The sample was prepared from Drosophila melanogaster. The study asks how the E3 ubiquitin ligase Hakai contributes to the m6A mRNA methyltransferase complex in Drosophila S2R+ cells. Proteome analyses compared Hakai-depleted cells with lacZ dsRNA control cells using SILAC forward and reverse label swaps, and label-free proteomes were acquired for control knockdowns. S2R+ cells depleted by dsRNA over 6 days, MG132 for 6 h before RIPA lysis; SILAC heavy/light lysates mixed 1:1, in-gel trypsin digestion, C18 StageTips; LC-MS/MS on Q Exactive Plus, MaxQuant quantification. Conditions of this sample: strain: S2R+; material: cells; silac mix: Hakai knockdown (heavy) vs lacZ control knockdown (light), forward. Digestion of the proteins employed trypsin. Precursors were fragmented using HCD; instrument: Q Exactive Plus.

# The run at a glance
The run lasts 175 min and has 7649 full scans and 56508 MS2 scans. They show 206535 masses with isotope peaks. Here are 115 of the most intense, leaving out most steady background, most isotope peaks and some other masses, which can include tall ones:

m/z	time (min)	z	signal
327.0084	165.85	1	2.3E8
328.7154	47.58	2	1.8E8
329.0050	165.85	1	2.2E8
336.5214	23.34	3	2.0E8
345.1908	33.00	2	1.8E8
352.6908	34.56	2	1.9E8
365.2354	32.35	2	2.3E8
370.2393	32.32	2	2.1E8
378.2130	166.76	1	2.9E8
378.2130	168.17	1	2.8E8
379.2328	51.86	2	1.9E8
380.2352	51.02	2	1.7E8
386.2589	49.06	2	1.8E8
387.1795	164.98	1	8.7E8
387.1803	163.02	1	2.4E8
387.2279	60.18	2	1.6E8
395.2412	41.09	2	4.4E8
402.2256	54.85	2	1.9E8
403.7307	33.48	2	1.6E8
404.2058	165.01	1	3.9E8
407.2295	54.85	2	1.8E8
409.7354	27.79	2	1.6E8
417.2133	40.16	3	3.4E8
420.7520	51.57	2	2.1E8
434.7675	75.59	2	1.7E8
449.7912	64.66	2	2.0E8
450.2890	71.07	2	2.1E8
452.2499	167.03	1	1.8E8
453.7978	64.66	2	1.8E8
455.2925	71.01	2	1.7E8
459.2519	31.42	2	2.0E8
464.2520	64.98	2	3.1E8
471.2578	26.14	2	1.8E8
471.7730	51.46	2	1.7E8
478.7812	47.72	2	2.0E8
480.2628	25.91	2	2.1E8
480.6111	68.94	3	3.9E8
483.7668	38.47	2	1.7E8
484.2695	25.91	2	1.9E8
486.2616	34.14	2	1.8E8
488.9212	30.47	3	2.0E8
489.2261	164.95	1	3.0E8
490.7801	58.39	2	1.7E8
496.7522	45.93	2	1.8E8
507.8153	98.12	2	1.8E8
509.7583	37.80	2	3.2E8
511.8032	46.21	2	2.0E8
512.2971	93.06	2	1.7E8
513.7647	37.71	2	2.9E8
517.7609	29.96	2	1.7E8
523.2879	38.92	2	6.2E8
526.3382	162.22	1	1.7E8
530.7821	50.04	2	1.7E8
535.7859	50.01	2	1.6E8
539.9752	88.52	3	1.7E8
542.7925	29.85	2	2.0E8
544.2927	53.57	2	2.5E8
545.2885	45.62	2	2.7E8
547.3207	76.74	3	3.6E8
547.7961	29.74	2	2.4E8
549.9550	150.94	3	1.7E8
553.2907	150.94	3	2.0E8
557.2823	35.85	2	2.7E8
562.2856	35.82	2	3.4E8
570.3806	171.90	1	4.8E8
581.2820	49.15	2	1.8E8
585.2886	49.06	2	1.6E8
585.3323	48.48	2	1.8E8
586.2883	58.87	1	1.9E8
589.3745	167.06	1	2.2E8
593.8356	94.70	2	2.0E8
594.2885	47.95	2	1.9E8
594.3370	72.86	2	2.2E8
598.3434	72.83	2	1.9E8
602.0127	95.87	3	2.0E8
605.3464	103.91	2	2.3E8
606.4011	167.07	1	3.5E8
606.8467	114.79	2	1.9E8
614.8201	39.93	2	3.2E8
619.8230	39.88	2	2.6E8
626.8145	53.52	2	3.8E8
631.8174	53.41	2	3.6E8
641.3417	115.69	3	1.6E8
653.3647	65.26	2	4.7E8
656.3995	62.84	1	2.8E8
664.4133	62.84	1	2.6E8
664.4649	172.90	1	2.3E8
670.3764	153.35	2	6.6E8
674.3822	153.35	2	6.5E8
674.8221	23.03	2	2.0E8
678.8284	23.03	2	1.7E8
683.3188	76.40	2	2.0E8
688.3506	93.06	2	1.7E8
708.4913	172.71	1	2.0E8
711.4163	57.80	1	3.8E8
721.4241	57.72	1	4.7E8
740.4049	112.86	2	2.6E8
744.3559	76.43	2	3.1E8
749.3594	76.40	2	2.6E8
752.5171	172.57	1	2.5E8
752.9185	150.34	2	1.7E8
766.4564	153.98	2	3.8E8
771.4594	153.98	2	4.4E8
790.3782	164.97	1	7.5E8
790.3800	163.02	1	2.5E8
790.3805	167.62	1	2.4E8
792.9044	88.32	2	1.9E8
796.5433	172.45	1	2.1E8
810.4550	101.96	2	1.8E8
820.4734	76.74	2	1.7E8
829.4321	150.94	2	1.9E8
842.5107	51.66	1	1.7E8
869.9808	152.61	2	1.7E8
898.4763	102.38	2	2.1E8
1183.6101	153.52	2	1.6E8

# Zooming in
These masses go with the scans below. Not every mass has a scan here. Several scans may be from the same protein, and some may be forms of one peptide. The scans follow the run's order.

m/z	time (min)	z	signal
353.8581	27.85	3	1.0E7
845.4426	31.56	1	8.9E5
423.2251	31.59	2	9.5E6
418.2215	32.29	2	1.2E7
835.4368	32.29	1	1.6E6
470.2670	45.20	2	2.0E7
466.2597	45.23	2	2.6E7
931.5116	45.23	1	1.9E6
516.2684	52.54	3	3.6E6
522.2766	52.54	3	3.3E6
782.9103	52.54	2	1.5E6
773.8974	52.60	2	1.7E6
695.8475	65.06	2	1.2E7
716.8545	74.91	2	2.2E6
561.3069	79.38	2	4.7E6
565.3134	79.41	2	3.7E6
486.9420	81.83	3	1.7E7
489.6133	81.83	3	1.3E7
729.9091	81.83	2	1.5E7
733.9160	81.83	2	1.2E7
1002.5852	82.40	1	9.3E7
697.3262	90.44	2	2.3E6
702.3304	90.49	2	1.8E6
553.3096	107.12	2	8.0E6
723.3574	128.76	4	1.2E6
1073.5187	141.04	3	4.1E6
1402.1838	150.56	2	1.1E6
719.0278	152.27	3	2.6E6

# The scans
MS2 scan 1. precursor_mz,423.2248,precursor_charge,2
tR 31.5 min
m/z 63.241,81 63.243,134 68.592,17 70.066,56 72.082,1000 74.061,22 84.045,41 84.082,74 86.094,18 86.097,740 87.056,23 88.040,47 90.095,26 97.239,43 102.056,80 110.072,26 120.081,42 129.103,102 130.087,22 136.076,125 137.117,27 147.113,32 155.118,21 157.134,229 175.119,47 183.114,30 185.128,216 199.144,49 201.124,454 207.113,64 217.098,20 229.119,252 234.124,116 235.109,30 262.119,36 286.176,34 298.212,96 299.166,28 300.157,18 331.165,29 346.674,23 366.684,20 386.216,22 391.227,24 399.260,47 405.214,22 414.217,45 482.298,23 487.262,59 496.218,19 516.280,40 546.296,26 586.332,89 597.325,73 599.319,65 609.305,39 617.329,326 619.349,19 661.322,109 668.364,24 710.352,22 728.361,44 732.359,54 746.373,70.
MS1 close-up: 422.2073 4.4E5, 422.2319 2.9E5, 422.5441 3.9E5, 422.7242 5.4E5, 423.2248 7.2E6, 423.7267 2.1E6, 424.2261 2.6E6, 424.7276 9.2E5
Top candidate: LADM[Oxidation]LTR[Label:13C(6)15N(4)] (prob. 0.85)
Source protein: Phenylalanine--tRNA ligase beta subunit (beta-PheRS, Q9VCA5)
Peak assignments:
  86.097 Imm-L/I
  157.134 a2+
  185.128 b2+
  661.322 b6+
  597.325 y5-CH4SO+
  732.359 y6+
  399.260 y3+
  88.040 Imm-D
  414.217 p-H2O++
  286.176 y2+
  331.165 y5++
  299.166 y5-CH4SO++
  546.296 y4+
  391.227 p-CH4SO++
  668.364 y6-CH4SO+
  482.298 y4-CH4SO+
  74.061 Imm-T
  366.684 y6++
  300.157 b3+

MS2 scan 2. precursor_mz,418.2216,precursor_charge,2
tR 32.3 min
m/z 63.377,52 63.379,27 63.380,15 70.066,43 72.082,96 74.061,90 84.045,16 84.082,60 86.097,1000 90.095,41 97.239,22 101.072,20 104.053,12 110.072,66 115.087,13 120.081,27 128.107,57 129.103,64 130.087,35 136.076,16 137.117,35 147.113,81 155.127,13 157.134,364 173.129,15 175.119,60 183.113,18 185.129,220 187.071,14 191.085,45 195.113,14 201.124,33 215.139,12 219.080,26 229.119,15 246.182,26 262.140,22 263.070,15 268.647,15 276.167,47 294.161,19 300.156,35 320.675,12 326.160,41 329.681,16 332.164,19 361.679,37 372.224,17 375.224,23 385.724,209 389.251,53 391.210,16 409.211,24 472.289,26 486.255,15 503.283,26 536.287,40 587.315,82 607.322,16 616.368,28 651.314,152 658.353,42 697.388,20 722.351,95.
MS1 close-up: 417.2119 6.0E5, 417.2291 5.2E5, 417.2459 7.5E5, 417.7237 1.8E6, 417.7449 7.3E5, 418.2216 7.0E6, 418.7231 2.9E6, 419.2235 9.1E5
Compared with scan 1, the neutral mass is about 10.01 Da lighter. Shared peaks include that scan's b2+ and b3+. Moved by the same mass, divided by the ion's charge: scan 1's y2+ to 276.167, y3+ to 389.251, y4+ to 536.287, y5++ to 326.160, y6+ to 722.351.
Top candidate: LADM[Oxidation]LTR (prob. 0.99)
Source protein: Phenylalanine--tRNA ligase beta subunit (beta-PheRS, Q9VCA5)
Peak assignments:
  86.097 Imm-L/I
  157.134 a2+
  185.129 b2+
  651.314 y5+
  722.351 y6+
  74.061 Imm-T
  587.315 y5-CH4SO+
  175.119 y1+
  389.251 y3+
  276.167 y2+
  658.353 y6-CH4SO+
  326.160 y5++
  536.287 y4+
  361.679 y6++
  300.156 b3+
  472.289 y4-CH4SO+
  294.161 y5-CH4SO++
  372.224 y3-NH3+
  329.681 y6-CH4SO++
  263.070 internal-DM[Oxidation]
  268.647 y4++
  187.071 internal-AD
  104.053 Imm-M
  215.139 internal-LT

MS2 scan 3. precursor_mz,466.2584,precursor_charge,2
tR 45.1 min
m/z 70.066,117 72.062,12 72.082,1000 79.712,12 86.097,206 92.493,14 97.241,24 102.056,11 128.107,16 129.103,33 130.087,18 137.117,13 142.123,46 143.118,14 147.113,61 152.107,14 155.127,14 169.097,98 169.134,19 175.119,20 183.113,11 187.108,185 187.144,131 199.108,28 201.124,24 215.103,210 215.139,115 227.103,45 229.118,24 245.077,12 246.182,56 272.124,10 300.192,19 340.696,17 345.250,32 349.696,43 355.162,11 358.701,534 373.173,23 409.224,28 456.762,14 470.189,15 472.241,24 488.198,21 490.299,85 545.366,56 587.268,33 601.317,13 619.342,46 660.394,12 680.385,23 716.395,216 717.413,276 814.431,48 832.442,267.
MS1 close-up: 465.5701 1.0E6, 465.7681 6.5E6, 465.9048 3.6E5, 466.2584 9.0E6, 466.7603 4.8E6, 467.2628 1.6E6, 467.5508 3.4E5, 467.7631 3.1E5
Top candidate: VDGDSLVVK (prob. 0.99)
Source protein: Phenylalanine--tRNA ligase beta subunit (beta-PheRS, Q9VCA5)
Peak assignments:
  72.082 Imm-V
  717.413 y7+
  832.442 y8+
  215.103 b2+
  86.097 Imm-L/I
  187.108 a2+
  147.113 y1+
  545.366 y5+
  246.182 y2+
  814.431 y8-H2O+
  129.103 y1-H2O+
  587.268 b6+
  345.250 y3+
  201.124 internal-SL
  373.173 internal-GDSL
  300.192 internal-SLV
  130.087 y1-NH3+
  660.394 y6+
  183.113 internal-SL-H2O
  272.124 b3+

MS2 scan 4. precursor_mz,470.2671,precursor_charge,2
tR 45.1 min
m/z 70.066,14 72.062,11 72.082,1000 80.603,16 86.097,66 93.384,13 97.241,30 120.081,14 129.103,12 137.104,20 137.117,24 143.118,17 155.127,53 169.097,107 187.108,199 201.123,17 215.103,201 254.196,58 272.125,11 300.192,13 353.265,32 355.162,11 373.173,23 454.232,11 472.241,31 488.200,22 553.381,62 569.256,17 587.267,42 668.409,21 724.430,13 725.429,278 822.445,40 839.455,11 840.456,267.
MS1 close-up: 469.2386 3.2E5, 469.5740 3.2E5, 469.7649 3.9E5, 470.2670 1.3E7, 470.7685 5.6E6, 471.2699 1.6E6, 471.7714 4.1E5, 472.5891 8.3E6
Against scan 3, the neutral mass is about 8.02 Da heavier. The peaks in common include that scan's b2+, b3+ and b6+. Shifted by that mass: scan 3's y1+ to 155.127, y2+ to 254.196, y3+ to 353.265, y5+ to 553.381, y6+ to 668.409.
Top candidate: VDGDSLVVK[Label:13C(6)15N(2)] (prob. 0.99)
Source protein: Phenylalanine--tRNA ligase beta subunit (beta-PheRS, Q9VCA5)
Peak assignments:
  72.082 Imm-V
  725.429 y7+
  840.456 y8+
  215.103 b2+
  187.108 a2+
  86.097 Imm-L/I
  553.381 y5+
  254.196 y2+
  155.127 y1+
  587.267 b6+
  822.445 y8-H2O+
  353.265 y3+
  137.117 y1-H2O+
  373.173 internal-GDSL
  668.409 y6+
  201.123 internal-SL
  569.256 b6-H2O+
  300.192 internal-SLV
  272.125 b3+

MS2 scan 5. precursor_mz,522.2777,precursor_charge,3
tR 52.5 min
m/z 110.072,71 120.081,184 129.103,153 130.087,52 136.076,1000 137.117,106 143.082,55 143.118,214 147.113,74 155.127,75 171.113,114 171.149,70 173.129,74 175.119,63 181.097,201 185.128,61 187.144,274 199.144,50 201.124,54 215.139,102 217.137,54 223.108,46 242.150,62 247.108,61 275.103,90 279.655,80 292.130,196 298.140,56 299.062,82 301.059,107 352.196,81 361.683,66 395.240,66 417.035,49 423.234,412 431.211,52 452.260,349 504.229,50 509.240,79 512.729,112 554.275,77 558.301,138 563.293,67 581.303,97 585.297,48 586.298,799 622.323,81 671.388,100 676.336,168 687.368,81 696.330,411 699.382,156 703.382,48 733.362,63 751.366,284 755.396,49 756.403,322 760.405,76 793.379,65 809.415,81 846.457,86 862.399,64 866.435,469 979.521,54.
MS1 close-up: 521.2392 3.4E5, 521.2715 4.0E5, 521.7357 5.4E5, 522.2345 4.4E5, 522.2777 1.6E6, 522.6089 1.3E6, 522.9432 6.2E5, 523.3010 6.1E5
Top candidate: R[Label:13C(6)15N(4)]ANAYIGIDEPAEK[Label:13C(6)15N(2)] (prob. 0.99)
Source protein: Phenylalanine--tRNA ligase beta subunit (beta-PheRS, Q9VCA5)
Peak assignments:
  136.076 Imm-Y
  586.298 b5+
  866.435 y8+
  423.234 b4+
  696.330 y6+
  452.260 y4+
  756.403 b7+
  143.118 internal-IG-CO
  699.382 b6+
  558.301 a5+
  171.113 internal-IG
  137.117 y1-H2O+
  671.388 a6+
  581.303 y5+
  809.415 y7+
  352.196 b3+
  155.127 y1+
  563.293 y5-H2O+
  395.240 a4+
  298.140 internal-EPA
  979.521 y9+

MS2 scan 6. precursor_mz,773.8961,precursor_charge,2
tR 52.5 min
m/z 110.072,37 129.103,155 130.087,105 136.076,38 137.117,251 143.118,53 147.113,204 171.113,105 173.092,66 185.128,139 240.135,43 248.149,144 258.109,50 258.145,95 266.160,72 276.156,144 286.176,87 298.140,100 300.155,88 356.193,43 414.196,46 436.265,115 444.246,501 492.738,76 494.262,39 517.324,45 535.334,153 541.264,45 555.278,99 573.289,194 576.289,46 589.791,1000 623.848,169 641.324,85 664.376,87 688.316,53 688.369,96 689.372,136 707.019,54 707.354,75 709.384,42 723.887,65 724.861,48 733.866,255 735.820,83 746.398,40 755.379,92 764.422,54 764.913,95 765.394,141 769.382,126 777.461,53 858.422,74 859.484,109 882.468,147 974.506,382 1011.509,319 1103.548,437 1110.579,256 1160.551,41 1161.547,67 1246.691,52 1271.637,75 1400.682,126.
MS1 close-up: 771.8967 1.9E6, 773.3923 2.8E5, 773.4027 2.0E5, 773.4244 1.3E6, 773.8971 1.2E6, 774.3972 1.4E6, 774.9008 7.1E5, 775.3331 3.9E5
Top candidate: RANAYIGIDEPAEK (prob. 0.99)
Source protein: Phenylalanine--tRNA ligase beta subunit (beta-PheRS, Q9VCA5)
Peak assignments:
  444.246 y4+
  1103.548 b10+
  974.506 b9+
  147.113 y1+
  573.289 y5+
  129.103 y1-H2O+
  276.156 y2+
  689.372 b6+
  1400.682 b13+
  859.484 b8+
  130.087 y1-NH3+
  298.140 internal-EPA
  555.278 y5-H2O+
  258.145 y2-H2O+
  1271.637 b12+
  858.422 y8+
  688.316 y6+
  576.289 b5+
  746.398 b7+
  136.076 Imm-Y

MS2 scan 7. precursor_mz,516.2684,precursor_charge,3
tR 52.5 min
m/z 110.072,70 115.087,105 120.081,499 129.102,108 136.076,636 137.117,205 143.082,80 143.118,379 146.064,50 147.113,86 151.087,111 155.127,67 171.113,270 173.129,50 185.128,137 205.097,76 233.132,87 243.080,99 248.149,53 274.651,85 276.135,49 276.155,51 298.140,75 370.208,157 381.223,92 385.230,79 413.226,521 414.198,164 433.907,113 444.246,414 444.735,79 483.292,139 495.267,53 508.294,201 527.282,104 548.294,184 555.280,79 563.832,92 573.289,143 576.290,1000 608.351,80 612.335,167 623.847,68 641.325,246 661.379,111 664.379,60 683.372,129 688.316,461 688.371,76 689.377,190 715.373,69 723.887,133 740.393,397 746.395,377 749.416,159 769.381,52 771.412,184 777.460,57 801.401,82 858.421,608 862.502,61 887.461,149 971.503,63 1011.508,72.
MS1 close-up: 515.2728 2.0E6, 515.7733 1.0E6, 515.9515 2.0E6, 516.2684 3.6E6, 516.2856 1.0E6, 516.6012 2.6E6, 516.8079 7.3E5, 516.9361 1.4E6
The same neutral mass as scan 6, at another charge and at about the same time. Recurring here: that scan's b6+, b7+, y1+, y2+, y4+, y5+, y6+ and y8+.
Top candidate: RANAYIGIDEPAEK (prob. 0.99)
Source protein: Phenylalanine--tRNA ligase beta subunit (beta-PheRS, Q9VCA5)
Peak assignments:
  576.290 b5+
  136.076 Imm-Y
  858.421 y8+
  413.226 b4+
  688.316 y6+
  444.246 y4+
  143.118 internal-IG-CO
  746.395 b7+
  171.113 internal-IG
  689.377 b6+
  548.294 a5+
  573.289 y5+
  661.379 a6+
  129.102 y1-H2O+
  147.113 y1+
  801.401 y7+
  555.280 y5-H2O+
  385.230 a4+
  298.140 internal-EPA
  971.503 y9+
  276.155 y2+

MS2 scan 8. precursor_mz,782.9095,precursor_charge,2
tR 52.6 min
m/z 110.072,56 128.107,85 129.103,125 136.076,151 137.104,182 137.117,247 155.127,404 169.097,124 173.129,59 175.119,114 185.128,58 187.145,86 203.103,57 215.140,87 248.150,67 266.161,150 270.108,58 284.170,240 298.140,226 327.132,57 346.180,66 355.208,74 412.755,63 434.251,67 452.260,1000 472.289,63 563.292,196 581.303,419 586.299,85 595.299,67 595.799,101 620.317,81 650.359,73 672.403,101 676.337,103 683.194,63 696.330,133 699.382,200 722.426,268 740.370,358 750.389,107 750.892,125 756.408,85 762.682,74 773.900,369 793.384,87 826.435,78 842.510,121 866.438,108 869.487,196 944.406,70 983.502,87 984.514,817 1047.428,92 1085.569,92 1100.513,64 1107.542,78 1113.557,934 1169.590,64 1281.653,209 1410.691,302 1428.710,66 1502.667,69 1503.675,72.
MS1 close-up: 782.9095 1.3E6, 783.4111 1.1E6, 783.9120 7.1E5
The same neutral mass as scan 5, in a different charge state and at about the same time. The peaks in common include that scan's b5+, b6+, b7+, y1+, y4+, y5+, y6+ and y8+.
Top candidate: R[Label:13C(6)15N(4)]ANAYIGIDEPAEK[Label:13C(6)15N(2)] (prob. 0.99)
Source protein: Phenylalanine--tRNA ligase beta subunit (beta-PheRS, Q9VCA5)
Peak assignments:
  452.260 y4+
  1113.557 b10+
  984.514 b9+
  581.303 y5+
  155.127 y1+
  773.900 p-H2O++
  1410.691 b13+
  137.117 y1-H2O+
  284.170 y2+
  298.140 internal-EPA
  1281.653 b12+
  699.382 b6+
  563.292 y5-H2O+
  869.487 b8+
  136.076 Imm-Y
  266.161 y2-H2O+
  696.330 y6+
  169.097 internal-PA
  866.438 y8+
  1085.569 a10+
  586.299 b5+
  756.408 b7+
  355.208 y3+
  434.251 y4-H2O+

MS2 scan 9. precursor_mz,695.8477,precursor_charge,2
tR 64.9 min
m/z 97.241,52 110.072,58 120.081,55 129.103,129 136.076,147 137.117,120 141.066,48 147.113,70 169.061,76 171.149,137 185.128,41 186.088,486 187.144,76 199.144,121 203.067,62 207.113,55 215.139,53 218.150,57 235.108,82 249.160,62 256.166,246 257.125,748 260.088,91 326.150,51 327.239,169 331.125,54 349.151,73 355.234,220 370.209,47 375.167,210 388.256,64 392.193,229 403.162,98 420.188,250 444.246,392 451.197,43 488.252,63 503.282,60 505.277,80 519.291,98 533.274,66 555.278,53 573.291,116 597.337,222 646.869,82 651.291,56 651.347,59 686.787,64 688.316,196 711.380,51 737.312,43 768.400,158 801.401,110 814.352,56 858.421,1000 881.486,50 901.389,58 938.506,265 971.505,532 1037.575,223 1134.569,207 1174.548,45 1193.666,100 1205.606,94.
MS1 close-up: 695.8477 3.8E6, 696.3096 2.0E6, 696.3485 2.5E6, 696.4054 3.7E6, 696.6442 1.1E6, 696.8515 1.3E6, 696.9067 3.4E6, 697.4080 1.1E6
Relative to scan 6, this peptide measures about 156.10 Da lighter. The peaks in common include that scan's y1+, y4+, y5+, y6+ and y8+. Moved by the same mass: that scan's b5+ to 420.188 (b4+ here), b6+ to 533.274 (b5+ here).
Top candidate: ANAYIGIDEPAEK (prob. 0.99)
Source protein: Phenylalanine--tRNA ligase beta subunit (beta-PheRS, Q9VCA5)
Peak assignments:
  858.421 y8+
  257.125 b3+
  971.505 y9+
  186.088 b2+
  444.246 y4+
  420.188 b4+
  392.193 a4+
  1134.569 y10+
  688.316 y6+
  136.076 Imm-Y
  129.103 y1-H2O+
  573.291 y5+
  801.401 y7+
  403.162 b4-NH3+
  1205.606 y11+
  235.108 internal-AY
  505.277 a5+
  169.061 b2-NH3+
  349.151 internal-NAY
  147.113 y1+
  533.274 b5+
  207.113 internal-AY-CO
  555.278 y5-H2O+

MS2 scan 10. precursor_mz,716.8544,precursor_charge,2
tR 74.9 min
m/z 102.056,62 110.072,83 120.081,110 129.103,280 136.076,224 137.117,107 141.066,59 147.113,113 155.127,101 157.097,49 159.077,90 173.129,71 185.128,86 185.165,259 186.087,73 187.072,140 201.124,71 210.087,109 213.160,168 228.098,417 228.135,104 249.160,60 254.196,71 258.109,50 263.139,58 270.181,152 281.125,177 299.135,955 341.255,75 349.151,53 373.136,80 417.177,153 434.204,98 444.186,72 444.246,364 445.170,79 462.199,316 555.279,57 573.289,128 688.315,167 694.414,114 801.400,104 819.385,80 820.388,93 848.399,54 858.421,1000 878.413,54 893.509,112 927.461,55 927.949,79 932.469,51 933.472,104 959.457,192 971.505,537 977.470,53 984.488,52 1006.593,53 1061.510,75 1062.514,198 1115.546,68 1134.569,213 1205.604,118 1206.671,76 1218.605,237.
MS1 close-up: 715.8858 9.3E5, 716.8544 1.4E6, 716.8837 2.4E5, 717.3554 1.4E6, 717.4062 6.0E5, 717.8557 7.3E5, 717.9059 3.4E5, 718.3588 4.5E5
Against scan 9, this peptide measures about 42.01 Da heavier. Shared peaks include scan 9's y4+, y5+, y6+, y7+, y8+, y9+, y10+ and y11+. Shifted by that mass: that scan's b2+ to 228.098, b3+ to 299.135, b4+ to 462.199.
Top candidate: [Acetyl]-ANAYIGIDEPAEK (prob. 0.65)
Source protein: Phenylalanine--tRNA ligase beta subunit (beta-PheRS, Q9VCA5), if the peptide is right
Peak assignments:
  858.421 y8+
  299.135 b3+
  971.505 y9+
  228.098 b2+
  444.246 y4+
  462.199 b4+
  129.103 y1-H2O+
  136.076 Imm-Y
  1134.569 y10+
  281.125 b3-H2O+
  688.315 y6+
  573.289 y5+
  1205.604 y11+
  147.113 y1+
  210.087 b2-H2O+
  801.400 y7+
  434.204 a4+
  445.170 b4-NH3+
  186.087 internal-NA
  444.186 b4-H2O+
  102.056 Imm-E
  555.279 y5-H2O+
  349.151 internal-NAY

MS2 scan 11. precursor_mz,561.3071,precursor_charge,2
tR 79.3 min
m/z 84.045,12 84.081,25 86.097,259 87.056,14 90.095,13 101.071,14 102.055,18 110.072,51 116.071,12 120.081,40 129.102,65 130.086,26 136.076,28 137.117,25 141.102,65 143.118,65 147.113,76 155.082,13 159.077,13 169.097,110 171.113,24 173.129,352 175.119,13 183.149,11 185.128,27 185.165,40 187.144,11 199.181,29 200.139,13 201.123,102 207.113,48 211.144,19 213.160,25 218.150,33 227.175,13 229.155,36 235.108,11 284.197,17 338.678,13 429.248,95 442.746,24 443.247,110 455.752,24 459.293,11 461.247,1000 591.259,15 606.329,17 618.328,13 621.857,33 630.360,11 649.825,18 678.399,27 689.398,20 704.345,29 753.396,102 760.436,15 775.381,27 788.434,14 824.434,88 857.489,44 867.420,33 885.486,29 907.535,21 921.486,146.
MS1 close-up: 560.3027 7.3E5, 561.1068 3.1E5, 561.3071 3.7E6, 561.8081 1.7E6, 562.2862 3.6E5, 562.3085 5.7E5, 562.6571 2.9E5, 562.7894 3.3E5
Top candidate: SLPAFM[Oxidation]QIAK (prob. 0.99)
Source protein: Phenylalanine--tRNA ligase beta subunit (beta-PheRS, Q9VCA5)
Peak assignments:
  461.247 y8++
  173.129 a2+
  86.097 Imm-L/I
  921.486 y8+
  169.097 internal-PA
  201.123 b2+
  753.396 y6+
  429.248 y8-CH4SO++
  824.434 y7+
  147.113 y1+
  129.102 y1-H2O+
  141.102 internal-PA-CO
  857.489 y8-CH4SO+
  120.081 Imm-F
  218.150 y2+
  704.345 internal-PAFM[Oxidation]QI
  185.128 internal-IA
  130.086 y1-NH3+
  84.081 Imm-K-NH3
  689.398 y6-CH4SO+
  211.144 internal-LP
  606.329 y5+
  591.259 internal-PAFM[Oxidation]Q
  760.436 y7-CH4SO+
  101.071 Imm-Q
  200.139 y2-H2O+
  84.045 Imm-Q-NH3
  459.293 y4+
  183.149 internal-LP-CO

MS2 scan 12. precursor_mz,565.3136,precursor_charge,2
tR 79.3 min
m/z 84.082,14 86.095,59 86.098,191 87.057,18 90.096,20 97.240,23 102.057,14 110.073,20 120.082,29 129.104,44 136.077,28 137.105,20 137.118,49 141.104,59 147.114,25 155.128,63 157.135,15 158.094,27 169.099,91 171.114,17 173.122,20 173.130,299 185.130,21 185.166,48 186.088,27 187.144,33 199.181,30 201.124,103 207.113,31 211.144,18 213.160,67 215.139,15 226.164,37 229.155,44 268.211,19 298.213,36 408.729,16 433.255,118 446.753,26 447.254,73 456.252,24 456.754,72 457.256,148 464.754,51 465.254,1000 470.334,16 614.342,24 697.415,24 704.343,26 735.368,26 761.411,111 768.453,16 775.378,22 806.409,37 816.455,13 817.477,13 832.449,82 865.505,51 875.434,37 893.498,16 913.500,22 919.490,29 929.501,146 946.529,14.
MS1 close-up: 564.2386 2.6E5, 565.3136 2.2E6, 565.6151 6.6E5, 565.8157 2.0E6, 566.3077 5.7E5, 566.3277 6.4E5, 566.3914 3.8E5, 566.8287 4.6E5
Compared with scan 11, this peptide measures about 8.01 Da heavier. Recurring here: scan 11's b2+. Shifted by that mass: scan 11's y1+ to 155.128, y2+ to 226.164, y5+ to 614.342, y6+ to 761.411, y7+ to 832.449.
Top candidate: SLPAFM[Oxidation]QIAK[Label:13C(6)15N(2)] (prob. 0.99)
Source protein: Phenylalanine--tRNA ligase beta subunit (beta-PheRS, Q9VCA5)
Peak assignments:
  465.254 y8++
  173.130 a2+
  929.501 y8+
  433.255 y8-CH4SO++
  761.411 y6+
  201.124 b2+
  169.099 internal-PA
  832.449 y7+
  155.128 y1+
  86.095 Imm-L/I
  141.104 internal-PA-CO
  865.505 y8-CH4SO+
  137.118 y1-H2O+
  226.164 y2+
  120.082 Imm-F
  704.343 internal-PAFM[Oxidation]QI
  614.342 y5+
  697.415 y6-CH4SO+
  185.130 internal-IA
  211.144 internal-LP
  768.453 y7-CH4SO+
  157.135 internal-IA-CO

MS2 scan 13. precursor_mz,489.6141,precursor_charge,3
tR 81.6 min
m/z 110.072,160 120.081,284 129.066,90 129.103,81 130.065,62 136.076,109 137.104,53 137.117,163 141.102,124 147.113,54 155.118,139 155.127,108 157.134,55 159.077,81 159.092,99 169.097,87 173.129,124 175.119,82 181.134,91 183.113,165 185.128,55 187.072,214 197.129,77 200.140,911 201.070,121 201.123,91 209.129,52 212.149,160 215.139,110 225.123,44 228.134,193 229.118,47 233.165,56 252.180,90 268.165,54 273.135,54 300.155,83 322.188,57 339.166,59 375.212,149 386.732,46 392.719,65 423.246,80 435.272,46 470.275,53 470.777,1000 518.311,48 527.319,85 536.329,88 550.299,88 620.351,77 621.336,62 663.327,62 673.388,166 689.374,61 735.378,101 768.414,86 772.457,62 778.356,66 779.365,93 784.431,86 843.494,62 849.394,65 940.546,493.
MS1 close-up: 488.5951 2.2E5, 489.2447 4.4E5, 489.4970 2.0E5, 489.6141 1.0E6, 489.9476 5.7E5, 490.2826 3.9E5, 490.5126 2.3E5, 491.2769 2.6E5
Top candidate: NIDALPAVHIGNPK[Label:13C(6)15N(2)] (prob. 0.99)
Source protein: Phenylalanine--tRNA ligase beta subunit (beta-PheRS, Q9VCA5)
Peak assignments:
  470.777 y9++
  200.140 a2+
  940.546 y9+
  187.072 internal-DA
  228.134 b2+
  673.388 y6+
  137.117 y1-H2O+
  110.072 Imm-H
  141.102 internal-PA-CO
  155.127 y1+
  201.123 internal-ID-CO
  252.180 y2+
  536.329 y5+
  169.097 internal-PA
  527.319 y10++
  300.155 internal-IDA
  159.077 internal-DA-CO
  423.246 y4+
  620.351 y12++
  843.494 y8+
  772.457 y7+
  157.134 internal-AL-CO
  185.128 internal-AL
  268.165 internal-PAV
  518.311 internal-PAVHI
  229.118 internal-ID
  386.732 y7++

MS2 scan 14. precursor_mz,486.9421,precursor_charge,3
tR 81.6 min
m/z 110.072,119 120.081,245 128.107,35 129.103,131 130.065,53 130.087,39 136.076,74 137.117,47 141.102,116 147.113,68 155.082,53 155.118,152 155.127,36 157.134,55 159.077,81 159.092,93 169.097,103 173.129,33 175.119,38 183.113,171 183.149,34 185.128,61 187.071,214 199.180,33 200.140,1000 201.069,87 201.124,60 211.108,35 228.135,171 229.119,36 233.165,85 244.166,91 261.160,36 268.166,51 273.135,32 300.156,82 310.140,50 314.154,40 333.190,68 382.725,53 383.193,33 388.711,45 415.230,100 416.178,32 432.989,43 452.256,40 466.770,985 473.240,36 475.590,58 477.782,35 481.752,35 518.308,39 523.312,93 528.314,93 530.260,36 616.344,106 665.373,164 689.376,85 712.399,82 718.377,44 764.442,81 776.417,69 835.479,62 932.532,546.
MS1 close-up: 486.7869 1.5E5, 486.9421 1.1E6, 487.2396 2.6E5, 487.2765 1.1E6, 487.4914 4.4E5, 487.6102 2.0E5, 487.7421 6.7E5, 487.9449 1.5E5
Against scan 13, this peptide measures about 8.02 Da lighter. The peaks in common include scan 13's b2+. Shifted by that mass: that scan's y1+ to 147.113, y2+ to 244.166, y4+ to 415.230, y5+ to 528.314, y6+ to 665.373.
Top candidate: NIDALPAVHIGNPK (prob. 0.99)
Source protein: Phenylalanine--tRNA ligase beta subunit (beta-PheRS, Q9VCA5)
Peak assignments:
  200.140 a2+
  466.770 y9++
  932.532 y9+
  187.071 internal-DA
  228.135 b2+
  665.373 y6+
  129.103 y1-H2O+
  110.072 Imm-H
  141.102 internal-PA-CO
  616.344 y12++
  169.097 internal-PA
  415.230 y4+
  523.312 y10++
  528.314 y5+
  244.166 y2+
  300.156 internal-IDA
  764.442 y7+
  159.077 internal-DA-CO
  147.113 y1+
  333.190 y6++
  835.479 y8+
  185.128 internal-AL
  201.124 internal-ID-CO
  157.134 internal-AL-CO
  382.725 y7++
  268.166 internal-PAV
  518.308 internal-PAVHI
  130.087 y1-NH3+
  229.119 internal-ID
  211.108 b2-NH3+

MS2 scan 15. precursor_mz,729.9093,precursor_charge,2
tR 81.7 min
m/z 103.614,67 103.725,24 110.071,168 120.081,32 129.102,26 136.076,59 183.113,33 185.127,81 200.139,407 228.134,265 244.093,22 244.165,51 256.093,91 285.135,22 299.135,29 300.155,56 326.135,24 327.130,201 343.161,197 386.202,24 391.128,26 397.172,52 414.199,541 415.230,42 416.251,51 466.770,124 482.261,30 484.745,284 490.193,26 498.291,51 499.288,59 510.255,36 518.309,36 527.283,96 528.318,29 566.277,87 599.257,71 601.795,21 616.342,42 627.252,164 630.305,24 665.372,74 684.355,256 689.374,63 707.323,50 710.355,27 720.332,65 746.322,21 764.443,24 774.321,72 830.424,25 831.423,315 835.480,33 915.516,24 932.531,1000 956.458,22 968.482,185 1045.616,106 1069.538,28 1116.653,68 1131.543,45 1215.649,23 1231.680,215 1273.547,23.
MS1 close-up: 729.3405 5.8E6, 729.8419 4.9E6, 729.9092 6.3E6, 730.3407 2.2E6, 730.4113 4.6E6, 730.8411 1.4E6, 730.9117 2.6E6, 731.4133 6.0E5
The same neutral mass as scan 14, in a different charge state and at about the same time. Recurring here: scan 14's y4+, y5+, y6+, y7+, y8+, y9+, y9++ and y12++.
Top candidate: NIDALPAVHIGNPK (prob. 0.99)
Source protein: Phenylalanine--tRNA ligase beta subunit (beta-PheRS, Q9VCA5)
Peak assignments:
  932.531 y9+
  414.199 b4+
  200.139 a2+
  228.134 b2+
  1231.680 y12+
  343.161 b3+
  110.071 Imm-H
  466.770 y9++
  1045.616 y10+
  527.283 b5+
  185.127 internal-AL
  665.372 y6+
  1116.653 y11+
  499.288 a5+
  300.155 internal-IDA
  397.172 b4-NH3+
  244.165 y2+
  415.230 y4+
  616.342 y12++
  510.255 b5-NH3+
  518.309 internal-PAVHI
  835.480 y8+
  528.318 y5+
  129.102 y1-H2O+
  386.202 a4+
  326.135 b3-NH3+
  764.443 y7+
  1215.649 b12+

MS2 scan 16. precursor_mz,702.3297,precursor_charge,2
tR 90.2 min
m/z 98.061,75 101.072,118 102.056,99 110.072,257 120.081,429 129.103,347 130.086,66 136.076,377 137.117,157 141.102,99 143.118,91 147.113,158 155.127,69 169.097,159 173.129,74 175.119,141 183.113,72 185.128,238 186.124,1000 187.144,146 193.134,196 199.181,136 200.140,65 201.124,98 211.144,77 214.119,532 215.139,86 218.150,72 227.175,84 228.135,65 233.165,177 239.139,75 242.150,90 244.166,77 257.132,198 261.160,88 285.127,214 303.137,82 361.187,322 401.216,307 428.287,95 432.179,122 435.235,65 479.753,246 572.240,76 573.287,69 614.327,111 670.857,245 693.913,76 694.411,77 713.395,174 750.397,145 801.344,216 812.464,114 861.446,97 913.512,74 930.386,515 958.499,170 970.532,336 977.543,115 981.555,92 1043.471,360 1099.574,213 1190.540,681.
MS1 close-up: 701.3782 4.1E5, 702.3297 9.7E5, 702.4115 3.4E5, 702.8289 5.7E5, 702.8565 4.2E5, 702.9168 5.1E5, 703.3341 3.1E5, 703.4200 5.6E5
Top candidate: NVFIEC[Nethylmaleimide]TATDR[Label:13C(6)15N(4)] (prob. 0.99)
Source protein: Phenylalanine--tRNA ligase beta subunit (beta-PheRS, Q9VCA5)
Peak assignments:
  186.124 a2+
  1190.540 y9+
  214.119 b2+
  930.386 y7+
  120.081 Imm-F
  1043.471 y8+
  361.187 b3+
  185.128 y1+
  801.344 y6+
  102.056 Imm-E
  572.240 internal-IEC[Nethylmaleimide]T
  573.287 y5+

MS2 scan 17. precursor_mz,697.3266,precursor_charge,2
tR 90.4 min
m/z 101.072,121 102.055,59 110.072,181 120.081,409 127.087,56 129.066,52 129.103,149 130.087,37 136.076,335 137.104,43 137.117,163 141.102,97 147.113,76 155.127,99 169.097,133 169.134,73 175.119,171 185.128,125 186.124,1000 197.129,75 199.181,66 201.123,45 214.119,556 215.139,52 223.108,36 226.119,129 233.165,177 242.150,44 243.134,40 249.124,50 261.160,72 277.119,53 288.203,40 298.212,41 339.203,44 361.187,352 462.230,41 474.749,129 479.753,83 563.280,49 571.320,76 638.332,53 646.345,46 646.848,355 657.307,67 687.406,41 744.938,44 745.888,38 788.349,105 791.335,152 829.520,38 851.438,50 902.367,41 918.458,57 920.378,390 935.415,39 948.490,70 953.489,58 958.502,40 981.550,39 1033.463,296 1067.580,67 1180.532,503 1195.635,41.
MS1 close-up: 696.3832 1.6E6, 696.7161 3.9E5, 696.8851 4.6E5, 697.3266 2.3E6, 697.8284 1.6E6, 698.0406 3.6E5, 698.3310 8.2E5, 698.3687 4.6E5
Against scan 16, this peptide measures about 10.01 Da lighter. The peaks in common include that scan's b2+ and b3+. Moved by the same mass: scan 16's y1+ to 175.119, y5+ to 563.280, y6+ to 791.335, y7+ to 920.378, y8+ to 1033.463.
Top candidate: NVFIEC[Nethylmaleimide]TATDR (prob. 0.99)
Source protein: Phenylalanine--tRNA ligase beta subunit (beta-PheRS, Q9VCA5)
Peak assignments:
  186.124 a2+
  214.119 b2+
  1180.532 y9+
  120.081 Imm-F
  920.378 y7+
  361.187 b3+
  1033.463 y8+
  233.165 internal-FI-CO
  175.119 y1+
  791.335 y6+
  261.160 internal-FI
  102.055 Imm-E
  215.139 internal-IE-CO
  563.280 y5+
  462.230 y4+
  902.367 y7-H2O+
  243.134 internal-IE

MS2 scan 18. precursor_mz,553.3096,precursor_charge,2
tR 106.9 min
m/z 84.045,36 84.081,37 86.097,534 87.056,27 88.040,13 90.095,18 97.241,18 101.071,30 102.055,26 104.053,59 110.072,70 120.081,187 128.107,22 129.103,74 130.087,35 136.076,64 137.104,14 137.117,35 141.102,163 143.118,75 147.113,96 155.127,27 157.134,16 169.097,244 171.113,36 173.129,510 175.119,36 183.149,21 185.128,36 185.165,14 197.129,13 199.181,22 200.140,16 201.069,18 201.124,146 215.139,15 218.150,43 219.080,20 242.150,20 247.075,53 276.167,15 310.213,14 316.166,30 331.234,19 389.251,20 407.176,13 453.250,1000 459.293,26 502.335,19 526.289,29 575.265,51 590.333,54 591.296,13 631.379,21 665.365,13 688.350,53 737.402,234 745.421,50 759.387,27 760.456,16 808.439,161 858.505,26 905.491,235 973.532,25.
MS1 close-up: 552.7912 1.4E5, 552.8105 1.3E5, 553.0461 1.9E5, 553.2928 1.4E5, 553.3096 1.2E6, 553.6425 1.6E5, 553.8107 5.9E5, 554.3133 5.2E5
Relative to scan 11, the neutral mass is about 15.99 Da lighter. Recurring here: scan 11's b2+, y1+, y2+ and y4+. Shifted by that mass, divided by the ion's charge: that scan's y5+ to 590.333, y6+ to 737.402, y7+ to 808.439, y8+ to 905.491, y8++ to 453.250.
Top candidate: SLPAFMQIAK (prob. 0.99)
Source protein: Phenylalanine--tRNA ligase beta subunit (beta-PheRS, Q9VCA5)
Peak assignments:
  453.250 y8++
  86.097 Imm-L/I
  173.129 a2+
  169.097 internal-PA
  905.491 y8+
  737.402 y6+
  120.081 Imm-F
  141.102 internal-PA-CO
  808.439 y7+
  201.124 b2+
  147.113 y1+
  129.103 y1-H2O+
  104.053 Imm-M
  590.333 y5+
  688.350 internal-PAFMQI
  575.265 internal-PAFMQ
  218.150 y2+
  84.081 Imm-K-NH3
  84.045 Imm-Q-NH3
  185.128 internal-IA
  130.087 y1-NH3+
  101.071 Imm-Q
  316.166 internal-PAF
  459.293 y4+
  242.150 internal-QI
  331.234 y3+
  200.140 y2-H2O+
  157.134 internal-IA-CO
  407.176 internal-FMQ

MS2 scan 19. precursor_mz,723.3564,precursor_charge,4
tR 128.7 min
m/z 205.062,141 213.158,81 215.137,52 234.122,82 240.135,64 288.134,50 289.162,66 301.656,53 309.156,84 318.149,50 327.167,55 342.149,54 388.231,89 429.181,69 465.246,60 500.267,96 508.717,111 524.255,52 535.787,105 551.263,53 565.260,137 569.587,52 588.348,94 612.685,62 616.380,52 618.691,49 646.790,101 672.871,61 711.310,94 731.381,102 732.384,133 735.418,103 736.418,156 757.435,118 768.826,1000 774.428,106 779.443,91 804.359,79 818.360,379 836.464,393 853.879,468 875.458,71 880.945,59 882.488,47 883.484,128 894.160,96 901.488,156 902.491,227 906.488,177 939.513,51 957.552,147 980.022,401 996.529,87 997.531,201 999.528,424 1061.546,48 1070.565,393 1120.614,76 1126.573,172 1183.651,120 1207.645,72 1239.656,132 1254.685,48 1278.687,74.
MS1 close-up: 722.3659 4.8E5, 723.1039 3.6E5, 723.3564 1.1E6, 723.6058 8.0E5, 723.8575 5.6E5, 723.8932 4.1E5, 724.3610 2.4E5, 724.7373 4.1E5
Top candidate: HDVIHAC[Nethylmaleimide]DIYEDVAIAYGYNNIKK picked at isotope +1 (prob. 0.99)
Source protein: Phenylalanine--tRNA ligase beta subunit (beta-PheRS, Q9VCA5)
Peak assignments:
  768.826 b12++
  853.879 b14++
  999.528 y8+
  836.464 y7+
  1070.565 y9+
  818.360 b13++
  565.260 b9++
  1183.651 y10+
  508.717 b8++
  535.787 y9++
  646.790 b10++
  500.267 y8++
  711.310 b11++
  779.443 y6+
  213.158 internal-VI
  465.246 b4+
  880.945 y15++
  301.656 b5++
  569.587 b14+++
  616.380 y5+
  1254.685 y11+

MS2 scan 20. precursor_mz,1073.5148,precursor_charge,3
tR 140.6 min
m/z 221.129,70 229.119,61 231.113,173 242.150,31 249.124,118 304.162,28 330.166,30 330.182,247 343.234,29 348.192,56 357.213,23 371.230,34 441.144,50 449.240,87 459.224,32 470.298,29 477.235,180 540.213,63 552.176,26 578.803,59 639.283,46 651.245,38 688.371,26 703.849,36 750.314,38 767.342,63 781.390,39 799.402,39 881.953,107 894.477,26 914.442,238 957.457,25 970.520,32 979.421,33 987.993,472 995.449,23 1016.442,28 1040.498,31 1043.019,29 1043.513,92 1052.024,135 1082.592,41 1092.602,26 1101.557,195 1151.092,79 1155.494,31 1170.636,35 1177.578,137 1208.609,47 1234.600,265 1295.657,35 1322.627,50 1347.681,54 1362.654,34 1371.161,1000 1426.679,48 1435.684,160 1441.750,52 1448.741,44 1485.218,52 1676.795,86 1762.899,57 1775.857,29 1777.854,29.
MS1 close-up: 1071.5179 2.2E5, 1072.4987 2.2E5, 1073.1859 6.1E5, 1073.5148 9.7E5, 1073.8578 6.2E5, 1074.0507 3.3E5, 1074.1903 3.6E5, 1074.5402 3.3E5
Top candidate: FTVEPC[Nethylmaleimide]DVVQPDGSVISYPELEVREER picked at isotope +1 (prob. 0.90)
Source protein: Phenylalanine--tRNA ligase beta subunit (beta-PheRS, Q9VCA5)
Peak assignments:
  1371.161 y23++
  987.993 y17++
  330.182 b3-H2O+
  1101.557 y19++
  477.235 b4+
  231.113 b2-H2O+
  1435.684 y24++
  1052.024 y18++
  249.124 b2+
  881.953 y15++
  1043.513 y18-NH3++
  449.240 a4+
  1151.092 y20++
  221.129 a2+
  767.342 internal-PC[Nethylmaleimide]DVVQ
  540.213 internal-PC[Nethylmaleimide]DV
  229.119 internal-VE
  578.803 y9++
  1762.899 y15+
  348.192 b3+
  1485.218 y25++
  441.144 internal-PC[Nethylmaleimide]D
  1322.627 y22++
  1426.679 y24-H2O++
  1208.609 y21++
  639.283 internal-PC[Nethylmaleimide]DVV
  799.402 y6-H2O+
  703.849 y11++
  1362.654 y23-NH3++
  459.224 b4-H2O+
  330.166 internal-TVE
  1043.019 y18-H2O++
  1016.442 b8+
  304.162 y2+
  688.371 y5+
  957.457 y24+++
  357.213 internal-GSVI

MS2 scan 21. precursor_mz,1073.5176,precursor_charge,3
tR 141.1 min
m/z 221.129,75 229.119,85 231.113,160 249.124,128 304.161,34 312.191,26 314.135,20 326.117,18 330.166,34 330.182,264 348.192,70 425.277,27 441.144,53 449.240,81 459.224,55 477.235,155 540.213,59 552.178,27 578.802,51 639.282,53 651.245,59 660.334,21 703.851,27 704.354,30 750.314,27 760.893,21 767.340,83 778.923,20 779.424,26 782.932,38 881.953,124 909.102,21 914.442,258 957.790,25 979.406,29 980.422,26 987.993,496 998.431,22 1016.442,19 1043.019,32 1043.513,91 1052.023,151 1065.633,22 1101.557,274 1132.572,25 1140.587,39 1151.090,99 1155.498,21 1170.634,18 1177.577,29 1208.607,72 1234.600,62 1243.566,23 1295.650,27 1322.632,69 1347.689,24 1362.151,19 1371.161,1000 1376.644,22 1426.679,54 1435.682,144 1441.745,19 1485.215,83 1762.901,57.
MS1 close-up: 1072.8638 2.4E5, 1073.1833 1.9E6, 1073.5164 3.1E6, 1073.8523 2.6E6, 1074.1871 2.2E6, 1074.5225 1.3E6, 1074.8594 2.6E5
Top candidate: FTVEPC[Nethylmaleimide]DVVQPDGSVISYPELEVREER picked at isotope +1 (prob. 0.99)
Source protein: Phenylalanine--tRNA ligase beta subunit (beta-PheRS, Q9VCA5)
Peak assignments:
  1371.161 y23++
  987.993 y17++
  1101.557 y19++
  330.182 b3-H2O+
  231.113 b2-H2O+
  477.235 b4+
  1052.023 y18++
  1435.682 y24++
  249.124 b2+
  881.953 y15++
  1151.090 y20++
  1043.513 y18-NH3++
  229.119 internal-VE
  767.340 internal-PC[Nethylmaleimide]DVVQ
  1485.215 y25++
  449.240 a4+
  221.129 a2+
  1208.607 y21++
  348.192 b3+
  1322.632 y22++
  540.213 internal-PC[Nethylmaleimide]DV
  1762.901 y15+
  459.224 b4-H2O+
  1426.679 y24-H2O++
  441.144 internal-PC[Nethylmaleimide]D
  639.282 internal-PC[Nethylmaleimide]DVV
  578.802 y9++
  304.161 y2+
  330.166 internal-TVE
  1043.019 y18-H2O++
  704.354 y11++ 13C
  703.851 y11++
  1243.566 b10+
  998.431 b8-H2O+
  660.334 y10++
  1362.151 y23-H2O++
  1016.442 b8+
  326.117 internal-PC[Nethylmaleimide]

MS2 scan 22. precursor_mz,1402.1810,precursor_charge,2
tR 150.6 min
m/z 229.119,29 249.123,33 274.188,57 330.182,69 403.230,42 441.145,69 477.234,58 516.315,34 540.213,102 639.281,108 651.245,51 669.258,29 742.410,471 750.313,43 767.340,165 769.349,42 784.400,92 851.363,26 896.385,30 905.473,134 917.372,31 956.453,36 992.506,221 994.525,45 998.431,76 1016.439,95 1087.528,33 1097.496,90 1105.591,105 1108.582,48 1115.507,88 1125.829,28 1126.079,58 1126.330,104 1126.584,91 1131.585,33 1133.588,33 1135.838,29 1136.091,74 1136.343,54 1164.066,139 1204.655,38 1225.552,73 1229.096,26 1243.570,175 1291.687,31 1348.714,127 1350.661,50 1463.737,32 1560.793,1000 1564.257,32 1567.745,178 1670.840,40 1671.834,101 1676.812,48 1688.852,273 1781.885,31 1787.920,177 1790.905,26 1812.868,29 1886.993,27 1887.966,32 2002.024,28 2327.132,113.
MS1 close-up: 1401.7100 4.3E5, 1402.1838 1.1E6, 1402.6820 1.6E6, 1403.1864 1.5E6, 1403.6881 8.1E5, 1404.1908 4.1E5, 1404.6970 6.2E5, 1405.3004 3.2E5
Top candidate: FTVEPC[Nethylmaleimide]DVVQPDGSVISYPELEVR (prob. 0.99)
Source protein: Phenylalanine--tRNA ligase beta subunit (beta-PheRS, Q9VCA5)
Peak assignments:
  1560.793 y14+
  742.410 y6+
  1688.852 y15+
  992.506 y8+
  1787.920 y16+
  1243.570 b10+
  767.340 internal-PC[Nethylmaleimide]DVVQ
  1164.066 y20++
  905.473 y7+
  1348.714 y12+
  2327.132 y20+
  639.281 internal-PC[Nethylmaleimide]DVV
  1105.591 y9+
  540.213 internal-PC[Nethylmaleimide]DV
  1671.834 y15-NH3+
  1016.439 b8+
  1097.496 b9-H2O+
  1115.507 b9+
  998.431 b8-H2O+
  1225.552 b10-H2O+
  441.145 internal-PC[Nethylmaleimide]D
  330.182 b3-H2O+
  477.234 b4+
  274.188 y2+
  403.230 y3+
  1670.840 y15-H2O+
  1204.655 y10+
  516.315 y4+
  249.123 b2+
  1463.737 y13+
  917.372 b7+
  1291.687 y11+
  229.119 internal-VE
  2002.024 y18+
  1886.993 y17+

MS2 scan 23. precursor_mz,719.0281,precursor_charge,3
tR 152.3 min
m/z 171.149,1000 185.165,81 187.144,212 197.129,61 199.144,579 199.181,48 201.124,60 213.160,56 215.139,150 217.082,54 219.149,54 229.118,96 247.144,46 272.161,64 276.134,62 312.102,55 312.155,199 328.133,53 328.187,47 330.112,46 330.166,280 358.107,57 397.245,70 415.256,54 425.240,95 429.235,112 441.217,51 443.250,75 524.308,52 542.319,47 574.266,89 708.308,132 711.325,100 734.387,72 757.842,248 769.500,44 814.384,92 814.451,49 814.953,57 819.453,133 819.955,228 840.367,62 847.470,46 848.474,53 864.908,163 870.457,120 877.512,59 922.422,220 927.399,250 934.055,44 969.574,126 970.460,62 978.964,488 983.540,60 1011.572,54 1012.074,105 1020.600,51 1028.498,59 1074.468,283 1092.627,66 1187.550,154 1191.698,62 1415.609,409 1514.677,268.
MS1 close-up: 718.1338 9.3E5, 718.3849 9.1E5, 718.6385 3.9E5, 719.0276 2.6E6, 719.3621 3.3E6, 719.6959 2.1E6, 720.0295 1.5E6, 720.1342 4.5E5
Top candidate: VVLDTIVC[Nethylmaleimide]LFSEHC[Nethylmaleimide]AQK (prob. 0.99)
Source protein: Phenylalanine--tRNA ligase beta subunit (beta-PheRS, Q9VCA5)
Peak assignments:
  171.149 a2+
  199.144 b2+
  978.964 y15++
  1415.609 y10+
  1074.468 y8+
  330.166 internal-LDT
  1514.677 y11+
  927.399 y7+
  757.842 y11++
  922.422 y14++
  187.144 internal-TI-CO
  312.155 internal-LDT-H2O
  864.908 y13++
  1187.550 y9+
  215.139 internal-TI
  708.308 y10++
  429.235 internal-VLDT
  711.325 y5+
  229.118 internal-LD
  814.384 y12++
  574.266 y4+
  185.165 internal-VL-CO
  443.250 internal-LDTI
  840.367 y6+
  970.460 y15-NH3++
  197.129 internal-TI-H2O
  201.124 internal-LD-CO
  1028.498 y16++
  213.160 internal-VL
  217.082 internal-DT
  328.133 internal-VC[Nethylmaleimide]
  441.217 internal-IVC[Nethylmaleimide]
  328.187 internal-VLD

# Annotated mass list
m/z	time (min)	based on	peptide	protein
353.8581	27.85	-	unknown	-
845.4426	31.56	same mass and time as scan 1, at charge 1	LADM[Oxidation]LTR[Label:13C(6)15N(4)]	beta-PheRS
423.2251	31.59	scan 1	LADM[Oxidation]LTR[Label:13C(6)15N(4)]	beta-PheRS
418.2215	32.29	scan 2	LADM[Oxidation]LTR	beta-PheRS
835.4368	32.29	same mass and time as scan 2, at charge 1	LADM[Oxidation]LTR	beta-PheRS
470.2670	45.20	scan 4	VDGDSLVVK[Label:13C(6)15N(2)]	beta-PheRS
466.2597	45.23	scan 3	VDGDSLVVK	beta-PheRS
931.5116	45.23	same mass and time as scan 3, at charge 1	VDGDSLVVK	beta-PheRS
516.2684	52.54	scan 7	RANAYIGIDEPAEK	beta-PheRS
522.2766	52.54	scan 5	R[Label:13C(6)15N(4)]ANAYIGIDEPAEK[Label:13C(6)15N(2)]	beta-PheRS
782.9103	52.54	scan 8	R[Label:13C(6)15N(4)]ANAYIGIDEPAEK[Label:13C(6)15N(2)]	beta-PheRS
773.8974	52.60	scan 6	RANAYIGIDEPAEK	beta-PheRS
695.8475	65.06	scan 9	ANAYIGIDEPAEK	beta-PheRS
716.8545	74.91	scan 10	[Acetyl]-ANAYIGIDEPAEK (uncertain)	beta-PheRS, if the peptide is right
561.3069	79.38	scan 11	SLPAFM[Oxidation]QIAK	beta-PheRS
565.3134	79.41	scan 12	SLPAFM[Oxidation]QIAK[Label:13C(6)15N(2)]	beta-PheRS
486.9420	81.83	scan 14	NIDALPAVHIGNPK	beta-PheRS
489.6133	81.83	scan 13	NIDALPAVHIGNPK[Label:13C(6)15N(2)]	beta-PheRS
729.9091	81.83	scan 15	NIDALPAVHIGNPK	beta-PheRS
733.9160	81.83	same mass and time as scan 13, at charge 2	NIDALPAVHIGNPK[Label:13C(6)15N(2)]	beta-PheRS
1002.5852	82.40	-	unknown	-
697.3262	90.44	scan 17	NVFIEC[Nethylmaleimide]TATDR	beta-PheRS
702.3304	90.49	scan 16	NVFIEC[Nethylmaleimide]TATDR[Label:13C(6)15N(4)]	beta-PheRS
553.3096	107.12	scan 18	SLPAFMQIAK	beta-PheRS
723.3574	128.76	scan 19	HDVIHAC[Nethylmaleimide]DIYEDVAIAYGYNNIKK picked at isotope +1	beta-PheRS
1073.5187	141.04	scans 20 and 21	FTVEPC[Nethylmaleimide]DVVQPDGSVISYPELEVREER picked at isotope +1	beta-PheRS
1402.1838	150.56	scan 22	FTVEPC[Nethylmaleimide]DVVQPDGSVISYPELEVR	beta-PheRS
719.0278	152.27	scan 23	VVLDTIVC[Nethylmaleimide]LFSEHC[Nethylmaleimide]AQK	beta-PheRS

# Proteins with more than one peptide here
- Scans 1, 2, 3, 4, 5, 6, 7, 8, 9, 11, 12, 13, 14, 15, 16, 17, 18, 19, 20, 21, 22 and 23: 11 peptides of Phenylalanine--tRNA ligase beta subunit (beta-PheRS, Q9VCA5). These scans cover residues 250-260, 265-308, 313-333, 340-348, 354-387 and 428-441 of its 589 residues. Scan 10 may belong here too.